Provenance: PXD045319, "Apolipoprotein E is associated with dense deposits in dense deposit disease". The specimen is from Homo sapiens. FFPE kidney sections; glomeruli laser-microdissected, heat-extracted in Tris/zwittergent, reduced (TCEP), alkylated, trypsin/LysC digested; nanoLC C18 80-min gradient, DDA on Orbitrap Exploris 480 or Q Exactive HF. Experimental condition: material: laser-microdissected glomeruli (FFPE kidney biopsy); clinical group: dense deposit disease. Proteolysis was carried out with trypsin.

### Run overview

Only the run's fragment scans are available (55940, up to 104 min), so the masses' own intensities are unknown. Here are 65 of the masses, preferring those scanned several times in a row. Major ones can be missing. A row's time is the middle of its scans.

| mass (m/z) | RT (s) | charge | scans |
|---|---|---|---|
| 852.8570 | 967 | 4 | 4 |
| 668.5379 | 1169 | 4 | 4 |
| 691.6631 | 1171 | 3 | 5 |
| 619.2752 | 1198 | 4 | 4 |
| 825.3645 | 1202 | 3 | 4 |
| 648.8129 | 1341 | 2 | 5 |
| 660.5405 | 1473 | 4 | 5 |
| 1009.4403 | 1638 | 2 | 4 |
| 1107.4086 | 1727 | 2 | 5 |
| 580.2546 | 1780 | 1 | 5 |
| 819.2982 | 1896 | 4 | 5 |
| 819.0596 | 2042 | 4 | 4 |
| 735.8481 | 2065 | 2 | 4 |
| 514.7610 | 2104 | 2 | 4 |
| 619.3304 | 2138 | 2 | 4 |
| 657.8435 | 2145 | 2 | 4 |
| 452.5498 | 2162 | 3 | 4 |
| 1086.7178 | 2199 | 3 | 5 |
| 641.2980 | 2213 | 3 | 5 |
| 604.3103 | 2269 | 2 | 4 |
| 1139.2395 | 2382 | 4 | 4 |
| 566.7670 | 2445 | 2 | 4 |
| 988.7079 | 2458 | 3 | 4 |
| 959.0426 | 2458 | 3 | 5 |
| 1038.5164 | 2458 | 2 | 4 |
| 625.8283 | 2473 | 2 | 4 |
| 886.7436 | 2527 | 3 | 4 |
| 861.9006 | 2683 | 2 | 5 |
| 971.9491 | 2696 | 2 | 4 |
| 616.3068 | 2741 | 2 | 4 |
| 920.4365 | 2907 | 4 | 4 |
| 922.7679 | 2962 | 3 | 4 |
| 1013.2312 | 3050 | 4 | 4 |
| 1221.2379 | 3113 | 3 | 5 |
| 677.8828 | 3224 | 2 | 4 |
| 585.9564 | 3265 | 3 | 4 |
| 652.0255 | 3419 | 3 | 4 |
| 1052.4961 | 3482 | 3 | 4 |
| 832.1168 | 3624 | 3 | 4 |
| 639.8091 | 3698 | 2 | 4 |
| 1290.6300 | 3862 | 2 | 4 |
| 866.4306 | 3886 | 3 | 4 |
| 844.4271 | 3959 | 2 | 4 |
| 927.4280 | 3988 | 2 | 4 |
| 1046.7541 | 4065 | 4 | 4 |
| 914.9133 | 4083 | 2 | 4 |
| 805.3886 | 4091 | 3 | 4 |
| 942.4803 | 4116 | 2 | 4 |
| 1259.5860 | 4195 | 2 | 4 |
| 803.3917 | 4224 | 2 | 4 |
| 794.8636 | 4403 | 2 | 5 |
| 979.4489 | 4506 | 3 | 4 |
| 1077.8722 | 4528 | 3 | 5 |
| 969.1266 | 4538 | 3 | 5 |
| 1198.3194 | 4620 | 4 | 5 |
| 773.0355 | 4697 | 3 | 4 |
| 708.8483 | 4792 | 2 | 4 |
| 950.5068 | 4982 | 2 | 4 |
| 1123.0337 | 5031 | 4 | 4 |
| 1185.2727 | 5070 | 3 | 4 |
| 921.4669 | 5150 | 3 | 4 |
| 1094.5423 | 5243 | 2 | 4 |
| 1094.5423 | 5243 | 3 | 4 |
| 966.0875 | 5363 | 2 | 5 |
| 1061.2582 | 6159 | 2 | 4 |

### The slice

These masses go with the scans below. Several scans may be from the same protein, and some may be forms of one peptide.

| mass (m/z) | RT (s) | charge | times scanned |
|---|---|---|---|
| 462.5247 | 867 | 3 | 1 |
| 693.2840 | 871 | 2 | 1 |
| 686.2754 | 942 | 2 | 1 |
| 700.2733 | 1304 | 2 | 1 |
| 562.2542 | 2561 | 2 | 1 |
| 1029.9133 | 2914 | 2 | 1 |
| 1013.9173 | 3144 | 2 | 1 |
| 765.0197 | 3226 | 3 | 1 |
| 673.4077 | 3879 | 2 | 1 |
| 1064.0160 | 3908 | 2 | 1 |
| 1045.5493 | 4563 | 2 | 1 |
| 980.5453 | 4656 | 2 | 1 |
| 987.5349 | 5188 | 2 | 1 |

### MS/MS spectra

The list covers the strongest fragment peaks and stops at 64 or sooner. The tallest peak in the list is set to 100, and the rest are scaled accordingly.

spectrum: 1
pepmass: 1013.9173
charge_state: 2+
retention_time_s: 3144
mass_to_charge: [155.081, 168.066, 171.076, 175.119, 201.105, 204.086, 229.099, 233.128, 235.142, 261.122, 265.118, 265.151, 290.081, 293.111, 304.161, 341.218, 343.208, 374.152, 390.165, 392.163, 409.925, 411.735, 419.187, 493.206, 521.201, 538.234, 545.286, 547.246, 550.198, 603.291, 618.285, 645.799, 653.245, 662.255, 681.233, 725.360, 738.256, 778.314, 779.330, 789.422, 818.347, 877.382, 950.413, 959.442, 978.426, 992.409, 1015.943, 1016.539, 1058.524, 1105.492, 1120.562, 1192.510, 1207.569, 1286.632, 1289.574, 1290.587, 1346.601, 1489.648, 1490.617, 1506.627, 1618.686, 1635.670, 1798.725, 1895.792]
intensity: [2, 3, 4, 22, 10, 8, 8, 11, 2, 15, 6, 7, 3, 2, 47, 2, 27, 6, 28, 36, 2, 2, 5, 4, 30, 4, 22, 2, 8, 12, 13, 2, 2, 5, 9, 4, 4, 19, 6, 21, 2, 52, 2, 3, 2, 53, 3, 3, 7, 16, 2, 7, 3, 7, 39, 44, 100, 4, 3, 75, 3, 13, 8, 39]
Fragment annotation:
175.119: y1+ +R
304.161: y2+ +E
419.187: y3+ +D
547.246: y4+ +Q
618.285: y5+ +A
778.314: y6+ +C[Carbamidomethyl]
877.382: y7+ +V
992.409: y8+ +D
1105.492: y9+ +L
1289.574: y11+ +PS
1346.601: y12+ +G
1506.627: y13+ +C[Carbamidomethyl]
1635.670: y14+ +E
1798.725: y15+ +Y
1895.792: y16+ +P
229.099: b2+ +MP
392.163: b3+ +Y
521.201: b4+ +E
681.233: b5+ +C[Carbamidomethyl]
738.256: b6+ +G
374.152: b3-H2O+
201.105: a2+
653.245: a5+
155.081: internal GP
233.128: internal PY-CO
261.122: internal PY
265.118: internal YE-CO
290.081: internal EC[Carbamidomethyl]
293.111: internal YE
390.165: internal PYE
550.198: internal PYEC[Carbamidomethyl]
1290.587: y11+ M+1
Possible peptides: {"MPYEC[Carbamidomethyl]GPSLDVC[Carbamidomethyl]AQDER": "99%"}
From: Complement component C7 (C7, P10643)

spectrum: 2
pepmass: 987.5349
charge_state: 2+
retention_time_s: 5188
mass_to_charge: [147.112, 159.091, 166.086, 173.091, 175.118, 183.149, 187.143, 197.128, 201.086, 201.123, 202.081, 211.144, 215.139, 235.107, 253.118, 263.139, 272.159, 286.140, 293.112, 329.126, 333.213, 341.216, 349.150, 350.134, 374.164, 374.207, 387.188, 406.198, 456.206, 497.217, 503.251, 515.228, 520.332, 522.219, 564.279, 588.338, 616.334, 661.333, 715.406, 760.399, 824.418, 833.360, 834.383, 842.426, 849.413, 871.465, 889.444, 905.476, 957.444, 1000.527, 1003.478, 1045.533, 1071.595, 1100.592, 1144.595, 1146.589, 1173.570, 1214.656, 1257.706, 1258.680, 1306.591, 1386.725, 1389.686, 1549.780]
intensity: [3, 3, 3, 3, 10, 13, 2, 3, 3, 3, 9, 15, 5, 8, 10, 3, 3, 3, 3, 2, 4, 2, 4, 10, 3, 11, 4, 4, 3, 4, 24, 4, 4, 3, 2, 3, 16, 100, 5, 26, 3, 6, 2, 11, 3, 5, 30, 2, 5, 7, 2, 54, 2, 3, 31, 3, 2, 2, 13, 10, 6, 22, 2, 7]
Fragment annotation:
147.112: y1+ +K
333.213: y3+ +SV
564.279: y5+ +C[Carbamidomethyl]A
661.333: y6+ +P
760.399: y7+ +V
889.444: y8+ +E
1045.533: y9+ +K[Formyl]
1144.595: y10+ +V
1386.725: y12+ +EL
1549.780: y13+ +Y
215.139: b2+ +LT
588.338: b5+ +PLY
1214.656: b10+
871.465: y15-H2O++
197.128: b2-H2O+
905.476: b16-H2O++
187.143: a2+
183.149: internal PL-CO
211.144: internal PL
286.140: internal K[Formyl]E
293.112: internal YE
329.126: internal PC[Carbamidomethyl]A
374.207: internal PLY
406.198: internal LYE
503.251: internal PLYE
515.228: internal PC[Carbamidomethyl]ASV
616.334: internal PLYEL
Possible peptides: {"LTPLYELVK[Formyl]EVPC[Carbamidomethyl]ASVK": "90%"}
From: Complement component C7 (C7, P10643)

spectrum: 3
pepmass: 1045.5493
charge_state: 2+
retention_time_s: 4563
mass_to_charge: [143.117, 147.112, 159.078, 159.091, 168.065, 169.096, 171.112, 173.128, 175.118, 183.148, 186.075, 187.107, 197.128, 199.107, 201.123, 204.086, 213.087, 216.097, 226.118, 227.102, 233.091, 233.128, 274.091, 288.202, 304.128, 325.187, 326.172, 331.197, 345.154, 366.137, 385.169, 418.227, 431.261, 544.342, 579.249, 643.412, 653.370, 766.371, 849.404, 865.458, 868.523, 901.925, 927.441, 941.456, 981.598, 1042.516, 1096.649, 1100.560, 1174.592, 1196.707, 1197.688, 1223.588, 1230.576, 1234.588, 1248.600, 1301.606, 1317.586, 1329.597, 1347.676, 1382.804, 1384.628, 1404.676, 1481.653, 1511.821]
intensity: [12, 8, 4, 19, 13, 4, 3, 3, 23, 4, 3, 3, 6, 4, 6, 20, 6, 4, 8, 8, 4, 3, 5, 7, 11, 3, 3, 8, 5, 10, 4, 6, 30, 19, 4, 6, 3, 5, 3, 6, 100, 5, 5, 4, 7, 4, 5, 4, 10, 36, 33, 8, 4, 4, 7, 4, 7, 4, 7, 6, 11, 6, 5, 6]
Fragment annotation:
147.112: y1+ +K
431.261: y3+ +K[Formyl]Q
544.342: y4+ +I
643.412: y5+ +V
868.523: y7+ +PQ
981.598: y8+ +L
1196.707: y10+ +TN
1382.804: y12+ +SV
1511.821: y13+ +E
579.249: b5+
233.091: b2-H2O+
304.128: b3-H2O+
1301.606: b12-H2O+
159.078: internal SA
169.096: internal SV-H2O
173.128: internal VT-CO
187.107: internal SV
201.123: internal VT
216.097: internal TN
226.118: internal PQ
325.187: internal NLP
345.154: internal SAW
159.091: imm(W)
Possible peptides: {"YSAWAESVTNLPQVIK[Formyl]QK": "80%", "YSAWAESVTNLPQVIKQK[Formyl]": "5%"}
Too few site-determining ions to place the modification firmly.
From: Complement component C7 (C7, P10643)

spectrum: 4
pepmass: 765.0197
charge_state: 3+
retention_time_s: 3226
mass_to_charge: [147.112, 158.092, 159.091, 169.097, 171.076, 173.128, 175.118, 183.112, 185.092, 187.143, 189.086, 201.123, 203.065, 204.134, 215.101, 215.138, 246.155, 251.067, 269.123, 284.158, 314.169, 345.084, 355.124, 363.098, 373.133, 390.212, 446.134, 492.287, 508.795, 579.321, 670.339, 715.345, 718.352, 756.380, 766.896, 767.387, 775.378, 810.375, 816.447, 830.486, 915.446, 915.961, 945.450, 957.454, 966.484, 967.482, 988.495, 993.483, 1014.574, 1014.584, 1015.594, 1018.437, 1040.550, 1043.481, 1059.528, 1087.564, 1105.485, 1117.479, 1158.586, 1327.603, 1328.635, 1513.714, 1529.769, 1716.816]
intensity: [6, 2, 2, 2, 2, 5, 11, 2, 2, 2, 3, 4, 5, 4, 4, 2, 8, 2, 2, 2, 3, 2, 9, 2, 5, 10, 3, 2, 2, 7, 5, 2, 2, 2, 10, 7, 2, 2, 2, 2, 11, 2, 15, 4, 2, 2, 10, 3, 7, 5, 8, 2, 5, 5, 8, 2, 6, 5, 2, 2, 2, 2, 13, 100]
Fragment annotation:
147.112: y1+ +K
204.134: y2+ +G
390.212: y3+ +W
810.375: y15++
1716.816: y16+ +P
915.446: y17++ +L
203.065: b2+ +DS
363.098: b3+ +C[Carbamidomethyl]
957.454: y18-NH3++
345.084: b3-H2O+
446.134: b4-H2O+
169.097: internal PA
187.143: internal TL-CO
215.138: internal TL
159.091: imm(W)
Possible peptides: {"DSC[Carbamidomethyl]TLPASAEK[Methyl]AC[Carbamidomethyl]GAC[Carbamidomethyl]PLWGK": "30%", "DSC[Carbamidomethyl]TLPASAE[Methyl]KAC[Carbamidomethyl]GAC[Carbamidomethyl]PLWGK": "5%"}
Too few site-determining ions to place the modification firmly.
From: Complement component C7 (C7, P10643), if the peptide is right

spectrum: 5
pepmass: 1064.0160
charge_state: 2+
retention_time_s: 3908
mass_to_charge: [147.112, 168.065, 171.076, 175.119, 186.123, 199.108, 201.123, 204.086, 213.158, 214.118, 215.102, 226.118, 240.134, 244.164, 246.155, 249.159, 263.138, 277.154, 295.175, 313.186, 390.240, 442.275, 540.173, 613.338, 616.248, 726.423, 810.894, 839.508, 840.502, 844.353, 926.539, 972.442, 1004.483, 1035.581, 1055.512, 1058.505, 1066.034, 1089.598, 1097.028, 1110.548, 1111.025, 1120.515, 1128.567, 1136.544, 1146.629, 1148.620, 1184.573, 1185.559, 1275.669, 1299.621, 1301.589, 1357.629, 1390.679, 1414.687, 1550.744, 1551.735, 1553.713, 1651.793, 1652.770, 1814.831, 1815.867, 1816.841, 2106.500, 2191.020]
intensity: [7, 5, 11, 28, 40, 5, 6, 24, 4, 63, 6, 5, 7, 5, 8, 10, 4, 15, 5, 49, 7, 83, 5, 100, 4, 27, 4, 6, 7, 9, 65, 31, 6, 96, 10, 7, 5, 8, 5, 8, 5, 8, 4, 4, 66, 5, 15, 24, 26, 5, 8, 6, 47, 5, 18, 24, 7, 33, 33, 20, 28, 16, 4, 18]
Fragment annotation:
175.119: y1+ +R
246.155: y2+ +A
442.275: y4+ +PV
613.338: y6+ +GN
726.423: y7+ +I
839.508: y8+ +L
926.539: y9+ +S
1089.598: y10+ +Y
1146.629: y11+ +G
1275.669: y12+ +E
1390.679: y13+ +N[Deamidated]
1814.831: y16+ +YTC[Carbamidomethyl]
214.118: b2+ +NV
313.186: b3+ +V
295.175: b3-H2O+
186.123: a2+
201.123: internal SL
263.138: internal VY
540.173: internal YTC[Carbamidomethyl]N[Deamidated]
Possible peptides: {"NVVYTC[Carbamidomethyl]N[Deamidated]EGYSLIGNPVAR": "99%"}
From: Complement component C7 (C7, P10643)

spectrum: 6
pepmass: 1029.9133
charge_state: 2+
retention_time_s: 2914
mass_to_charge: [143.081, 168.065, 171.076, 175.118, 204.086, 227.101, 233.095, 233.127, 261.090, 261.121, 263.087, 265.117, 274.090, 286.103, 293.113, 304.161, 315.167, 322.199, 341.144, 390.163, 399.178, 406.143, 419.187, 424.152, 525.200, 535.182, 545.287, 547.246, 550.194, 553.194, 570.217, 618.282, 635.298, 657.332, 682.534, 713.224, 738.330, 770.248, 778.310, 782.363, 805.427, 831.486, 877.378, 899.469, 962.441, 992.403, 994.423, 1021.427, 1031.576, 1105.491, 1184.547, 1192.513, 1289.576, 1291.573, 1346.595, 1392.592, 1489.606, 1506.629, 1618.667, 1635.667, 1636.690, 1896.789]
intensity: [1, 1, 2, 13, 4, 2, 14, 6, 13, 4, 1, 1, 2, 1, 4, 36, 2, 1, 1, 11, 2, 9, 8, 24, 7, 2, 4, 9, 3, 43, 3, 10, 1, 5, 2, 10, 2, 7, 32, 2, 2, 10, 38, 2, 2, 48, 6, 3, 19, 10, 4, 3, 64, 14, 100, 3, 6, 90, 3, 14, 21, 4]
Against scan 1, the neutral mass is about 31.99 Da heavier. Shared peaks include scan 1's y6+, y7+, y8+, y9+, y11+, y12+, y13+ and y14+. Moved by the same mass: scan 1's b2+ to 261.090, b3+ to 424.152, b4+ to 553.194, b5+ to 713.224, b6+ to 770.248.
Fragment annotation:
175.118: y1+ +R
304.161: y2+ +E
419.187: y3+ +D
547.246: y4+ +Q
618.282: y5+ +A
778.310: y6+ +C[Carbamidomethyl]
877.378: y7+ +V
992.403: y8+ +D
1105.491: y9+ +L
1192.513: y10+ +S
1289.576: y11+ +P
1346.595: y12+ +G
1506.629: y13+ +C[Carbamidomethyl]
1635.667: y14+ +E
261.090: b2+ +M[Dioxidation]P
424.152: b3+ +Y
553.194: b4+ +E
713.224: b5+ +C[Carbamidomethyl]
770.248: b6+ +G
1489.606: y13-NH3+
406.143: b3-H2O+
535.182: b4-H2O+
233.095: a2+
525.200: a4+
233.127: internal PY-CO
261.121: internal PY
265.117: internal YE-CO
293.113: internal YE
390.163: internal PYE
550.194: internal PYEC[Carbamidomethyl]
Possible peptides: {"M[Dioxidation]PYEC[Carbamidomethyl]GPSLDVC[Carbamidomethyl]AQDER": "90%"}
From: Complement component C7 (C7, P10643)

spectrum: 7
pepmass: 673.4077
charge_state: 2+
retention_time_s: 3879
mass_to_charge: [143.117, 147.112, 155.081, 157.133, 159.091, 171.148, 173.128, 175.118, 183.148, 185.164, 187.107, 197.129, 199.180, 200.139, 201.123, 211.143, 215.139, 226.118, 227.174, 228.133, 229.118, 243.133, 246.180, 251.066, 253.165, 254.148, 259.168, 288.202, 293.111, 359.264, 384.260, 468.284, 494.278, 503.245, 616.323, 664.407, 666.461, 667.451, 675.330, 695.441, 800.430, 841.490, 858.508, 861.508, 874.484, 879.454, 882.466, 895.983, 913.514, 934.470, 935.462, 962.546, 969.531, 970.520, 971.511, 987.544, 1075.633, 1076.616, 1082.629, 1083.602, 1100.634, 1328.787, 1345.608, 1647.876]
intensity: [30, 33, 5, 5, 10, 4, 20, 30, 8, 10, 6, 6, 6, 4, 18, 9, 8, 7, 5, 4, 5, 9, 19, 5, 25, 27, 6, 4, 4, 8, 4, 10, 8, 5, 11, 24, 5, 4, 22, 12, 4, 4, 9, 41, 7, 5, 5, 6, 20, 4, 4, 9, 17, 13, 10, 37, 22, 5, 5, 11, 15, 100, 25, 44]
Fragment annotation:
147.112: y1+ +K
246.180: y2+ +V
359.264: y3+ +L
861.508: y7+
962.546: y8+ +T
1075.633: y9+ +L
384.260: b3+ +QK[Methyl]L
695.441: b6+ +TPL
858.508: b7+ +Y
987.544: b8+ +E
494.278: b8++
1100.634: b9+ +L
253.165: b2-H2O+
254.148: b2-NH3+
468.284: b4-NH3+
841.490: b7-NH3+
969.531: b8-H2O+
970.520: b8-NH3+
1082.629: b9-H2O+
1083.602: b9-NH3+
667.451: a6+
664.407: prec-H2O++
183.148: internal PL-CO
197.129: internal LT-H2O
211.143: internal PL
215.139: internal LT
243.133: internal EL
293.111: internal YE
503.245: internal PLYE
Possible peptides: {"QK[Methyl]LTPLYELVK": "85%"}
From: Complement component C7 (C7, P10643)

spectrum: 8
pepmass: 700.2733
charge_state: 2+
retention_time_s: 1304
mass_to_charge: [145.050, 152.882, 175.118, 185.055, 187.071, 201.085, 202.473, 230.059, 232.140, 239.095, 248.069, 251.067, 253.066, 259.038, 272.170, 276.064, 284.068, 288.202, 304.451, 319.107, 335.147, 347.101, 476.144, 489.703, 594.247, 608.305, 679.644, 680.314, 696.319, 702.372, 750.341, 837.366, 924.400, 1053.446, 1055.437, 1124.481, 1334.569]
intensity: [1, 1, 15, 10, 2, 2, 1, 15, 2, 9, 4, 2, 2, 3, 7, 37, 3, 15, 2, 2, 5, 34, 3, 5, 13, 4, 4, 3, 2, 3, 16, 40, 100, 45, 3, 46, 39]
Fragment annotation:
175.118: y1+ +R
335.147: y2+ +C[Carbamidomethyl]
594.247: y4+ +C[Carbamidomethyl]V
750.341: y5+ +K[Formyl]
837.366: y6+ +S
924.400: y7+ +S
1053.446: y8+ +E
1124.481: y9+ +A
276.064: b2+ +C[Carbamidomethyl]D
347.101: b3+ +A
476.144: b4+ +E
248.069: a2+
319.107: a3+
187.071: internal DA
201.085: internal AE
Possible peptides: {"C[Carbamidomethyl]DAESSK[Formyl]C[Carbamidomethyl]VC[Carbamidomethyl]R": "90%"}
From: Complement component C7 (C7, P10643)

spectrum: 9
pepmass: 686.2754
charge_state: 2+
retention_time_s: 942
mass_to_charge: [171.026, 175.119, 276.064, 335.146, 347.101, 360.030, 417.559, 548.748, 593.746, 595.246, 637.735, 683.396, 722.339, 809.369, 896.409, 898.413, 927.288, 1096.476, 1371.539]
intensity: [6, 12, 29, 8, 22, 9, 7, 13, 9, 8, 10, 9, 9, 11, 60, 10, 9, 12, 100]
Against scan 8, this peptide measures about 28.00 Da lighter. Shared peaks include that scan's b2+, b3+, y1+ and y2+. Moved by the same mass: that scan's y5+ to 722.339, y6+ to 809.369, y7+ to 896.409, y9+ to 1096.476.
Fragment annotation:
175.119: y1+ +R
335.146: y2+ +C[Carbamidomethyl]
722.339: y5+ +KC[Carbamidomethyl]V
809.369: y6+ +S
896.409: y7+ +S
1096.476: y9+ +AE
548.748: y9++
276.064: b2+ +C[Carbamidomethyl]D
347.101: b3+ +A
1371.539: prec+
Possible peptides: {"C[Carbamidomethyl]DAESSKC[Carbamidomethyl]VC[Carbamidomethyl]R": "99%"}
From: Complement component C7 (C7, P10643)

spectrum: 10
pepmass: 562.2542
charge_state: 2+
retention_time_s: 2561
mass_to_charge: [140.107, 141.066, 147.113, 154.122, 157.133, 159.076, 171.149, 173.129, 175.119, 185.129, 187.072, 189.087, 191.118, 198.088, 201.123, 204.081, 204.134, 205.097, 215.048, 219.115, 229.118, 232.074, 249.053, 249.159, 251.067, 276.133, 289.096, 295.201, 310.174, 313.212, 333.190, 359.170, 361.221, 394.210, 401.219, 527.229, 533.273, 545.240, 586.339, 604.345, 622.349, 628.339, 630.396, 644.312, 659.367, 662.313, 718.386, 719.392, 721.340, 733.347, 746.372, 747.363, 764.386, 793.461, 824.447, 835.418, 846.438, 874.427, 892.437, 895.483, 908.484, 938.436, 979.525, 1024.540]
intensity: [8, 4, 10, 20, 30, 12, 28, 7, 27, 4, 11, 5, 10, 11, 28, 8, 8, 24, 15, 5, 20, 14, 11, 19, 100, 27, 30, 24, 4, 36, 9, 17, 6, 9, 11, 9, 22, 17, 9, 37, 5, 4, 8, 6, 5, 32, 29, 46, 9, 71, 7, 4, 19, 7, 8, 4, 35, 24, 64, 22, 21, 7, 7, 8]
Fragment annotation:
147.113: y1+ +K
204.134: y2+ +G
394.210: y3+ +W[Trp->Kynurenin]
604.345: y5+ +PL
764.386: y6+ +C[Carbamidomethyl]
835.418: y7+ +A
892.437: y8+ +G
232.074: b2+ +AC[Carbamidomethyl]
289.096: b3+ +G
204.081: a2+
Possible peptides: {"AC[Carbamidomethyl]GAC[Carbamidomethyl]PLW[Trp->Kynurenin]GK": "90%"}
From: Complement component C7 (C7, P10643)

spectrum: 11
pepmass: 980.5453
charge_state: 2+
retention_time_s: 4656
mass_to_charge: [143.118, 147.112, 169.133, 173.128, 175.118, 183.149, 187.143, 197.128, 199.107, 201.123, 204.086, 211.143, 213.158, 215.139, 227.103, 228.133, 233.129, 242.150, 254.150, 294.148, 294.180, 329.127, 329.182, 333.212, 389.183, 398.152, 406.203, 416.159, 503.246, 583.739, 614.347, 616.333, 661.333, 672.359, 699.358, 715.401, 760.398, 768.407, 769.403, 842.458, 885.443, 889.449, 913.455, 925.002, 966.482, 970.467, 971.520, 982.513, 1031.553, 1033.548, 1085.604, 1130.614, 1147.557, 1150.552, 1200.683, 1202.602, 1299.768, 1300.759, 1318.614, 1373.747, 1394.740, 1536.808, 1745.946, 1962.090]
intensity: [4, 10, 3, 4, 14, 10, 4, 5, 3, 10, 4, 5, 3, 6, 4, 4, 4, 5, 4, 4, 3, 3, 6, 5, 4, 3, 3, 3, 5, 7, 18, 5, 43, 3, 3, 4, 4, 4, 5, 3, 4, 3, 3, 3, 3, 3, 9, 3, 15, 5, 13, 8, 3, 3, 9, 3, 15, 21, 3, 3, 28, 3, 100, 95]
Relative to scan 2, this peptide measures about 13.98 Da lighter. The peaks in common include that scan's b2+, y1+, y3+, y6+, y7+ and y8+. Moved by the same mass: that scan's b10+ to 1200.683, y9+ to 1031.553, y10+ to 1130.614.
Fragment annotation:
147.112: y1+ +K
333.212: y3+ +SV
661.333: y6+ +PC[Carbamidomethyl]A
760.398: y7+ +V
889.449: y8+ +E
1031.553: y9+ +K[Methyl]
1130.614: y10+ +V
768.407: y13++ +YEL
1745.946: y15+ +PL
215.139: b2+ +LT
1200.683: b10+
197.128: b2-H2O+
294.180: b3-H2O+
187.143: a2+
329.127: internal PC[Carbamidomethyl]A
416.159: internal PC[Carbamidomethyl]AS
503.246: internal PLYE
616.333: internal PLYEL
715.401: internal PLYELV
Possible peptides: {"LTPLYELVK[Methyl]EVPC[Carbamidomethyl]ASVK": "80%", "LTPLYELVKE[Methyl]VPC[Carbamidomethyl]ASVK": "10%"}
Too few site-determining ions to place the modification firmly.
From: Complement component C7 (C7, P10643)

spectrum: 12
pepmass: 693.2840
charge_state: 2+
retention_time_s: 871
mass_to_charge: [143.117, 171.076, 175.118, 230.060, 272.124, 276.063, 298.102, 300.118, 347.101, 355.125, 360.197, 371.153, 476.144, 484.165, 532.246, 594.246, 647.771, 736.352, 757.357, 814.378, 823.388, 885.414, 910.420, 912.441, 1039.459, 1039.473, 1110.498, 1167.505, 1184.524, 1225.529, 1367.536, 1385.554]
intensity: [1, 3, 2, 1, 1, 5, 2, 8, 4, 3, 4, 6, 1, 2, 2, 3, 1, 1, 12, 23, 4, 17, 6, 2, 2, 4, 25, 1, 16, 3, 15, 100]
Relative to scan 9, the neutral mass is about 14.02 Da heavier. Shared peaks include scan 9's b2+, b3+ and y1+. Shifted by that mass: scan 9's y5+ to 736.352, y6+ to 823.388, y7+ to 910.420, y9+ to 1110.498.
Fragment annotation:
175.118: y1+ +R
594.246: y4+ +C[Carbamidomethyl]VC[Carbamidomethyl]
736.352: y5+ +K[Methyl]
823.388: y6+ +S
910.420: y7+ +S
1039.459: y8+ +E
1110.498: y9+ +A
1225.529: y10+ +D
276.063: b2+ +C[Carbamidomethyl]D
347.101: b3+ +A
476.144: b4+ +E
1385.554: prec+
Possible peptides: {"C[Carbamidomethyl]DAESSK[Methyl]C[Carbamidomethyl]VC[Carbamidomethyl]R": "90%"}
From: Complement component C7 (C7, P10643)

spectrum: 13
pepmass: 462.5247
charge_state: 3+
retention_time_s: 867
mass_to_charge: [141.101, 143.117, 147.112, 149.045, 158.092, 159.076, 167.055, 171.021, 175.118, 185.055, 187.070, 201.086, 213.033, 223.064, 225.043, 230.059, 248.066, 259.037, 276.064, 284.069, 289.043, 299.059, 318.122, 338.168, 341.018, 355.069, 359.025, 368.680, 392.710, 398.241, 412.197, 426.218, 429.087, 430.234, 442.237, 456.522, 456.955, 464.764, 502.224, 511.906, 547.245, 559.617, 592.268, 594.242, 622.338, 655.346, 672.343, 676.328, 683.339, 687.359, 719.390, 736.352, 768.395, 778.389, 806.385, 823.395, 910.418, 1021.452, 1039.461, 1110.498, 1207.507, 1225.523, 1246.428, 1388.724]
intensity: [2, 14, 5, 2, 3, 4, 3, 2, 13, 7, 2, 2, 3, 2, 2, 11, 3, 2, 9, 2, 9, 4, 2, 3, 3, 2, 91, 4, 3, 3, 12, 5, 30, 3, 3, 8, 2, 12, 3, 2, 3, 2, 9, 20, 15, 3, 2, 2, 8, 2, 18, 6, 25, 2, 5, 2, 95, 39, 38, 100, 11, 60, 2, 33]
The same neutral mass as scan 12, in a different charge state and at about the same time. Shared peaks include scan 12's b2+, y1+, y4+, y5+, y7+, y8+, y9+ and y10+.
Fragment annotation:
175.118: y1+ +R
594.242: y4+ +C[Carbamidomethyl]VC[Carbamidomethyl]
736.352: y5+ +K[Methyl]
368.680: y5++
412.197: y6++ +S
910.418: y7+ +S
1039.461: y8+ +E
1110.498: y9+ +A
1225.523: y10+ +D
276.064: b2+ +C[Carbamidomethyl]D
158.092: y1-NH3+
318.122: y2-NH3+
1021.452: y8-H2O+
1207.507: y10-H2O+
248.066: a2+
456.522: prec-H2O+++
159.076: internal DA-CO
187.070: internal DA
201.086: internal AE
Possible peptides: {"C[Carbamidomethyl]DAESSK[Methyl]C[Carbamidomethyl]VC[Carbamidomethyl]R": "90%"}
From: Complement component C7 (C7, P10643)

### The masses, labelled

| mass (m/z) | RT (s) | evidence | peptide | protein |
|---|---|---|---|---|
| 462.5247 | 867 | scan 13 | C[Carbamidomethyl]DAESSK[Methyl]C[Carbamidomethyl]VC[Carbamidomethyl]R | C7 |
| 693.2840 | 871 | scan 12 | C[Carbamidomethyl]DAESSK[Methyl]C[Carbamidomethyl]VC[Carbamidomethyl]R | C7 |
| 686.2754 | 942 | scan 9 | C[Carbamidomethyl]DAESSKC[Carbamidomethyl]VC[Carbamidomethyl]R | C7 |
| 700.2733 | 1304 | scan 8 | C[Carbamidomethyl]DAESSK[Formyl]C[Carbamidomethyl]VC[Carbamidomethyl]R | C7 |
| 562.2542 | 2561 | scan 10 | AC[Carbamidomethyl]GAC[Carbamidomethyl]PLW[Trp->Kynurenin]GK | C7 |
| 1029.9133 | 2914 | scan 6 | M[Dioxidation]PYEC[Carbamidomethyl]GPSLDVC[Carbamidomethyl]AQDER | C7 |
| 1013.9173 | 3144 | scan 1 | MPYEC[Carbamidomethyl]GPSLDVC[Carbamidomethyl]AQDER | C7 |
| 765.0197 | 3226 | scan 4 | DSC[Carbamidomethyl]TLPASAEK[Methyl]AC[Carbamidomethyl]GAC[Carbamidomethyl]PLWGK (only a guess) | C7, if the peptide is right |
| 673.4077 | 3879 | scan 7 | QK[Methyl]LTPLYELVK | C7 |
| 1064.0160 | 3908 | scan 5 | NVVYTC[Carbamidomethyl]N[Deamidated]EGYSLIGNPVAR | C7 |
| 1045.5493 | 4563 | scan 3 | YSAWAESVTNLPQVIK[Formyl]QK (site uncertain) | C7 |
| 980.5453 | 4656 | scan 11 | LTPLYELVK[Methyl]EVPC[Carbamidomethyl]ASVK (site uncertain) | C7 |
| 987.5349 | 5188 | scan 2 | LTPLYELVK[Formyl]EVPC[Carbamidomethyl]ASVK | C7 |

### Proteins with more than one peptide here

- Scans 1, 2, 3, 5, 6, 7, 8, 9, 10, 11, 12 and 13: 7 peptides of Complement component C7 (C7, P10643). These scans cover residues 403-437, 594-612, 717-733 and 772-792 of its 843 residues. Scan 4 may belong here too.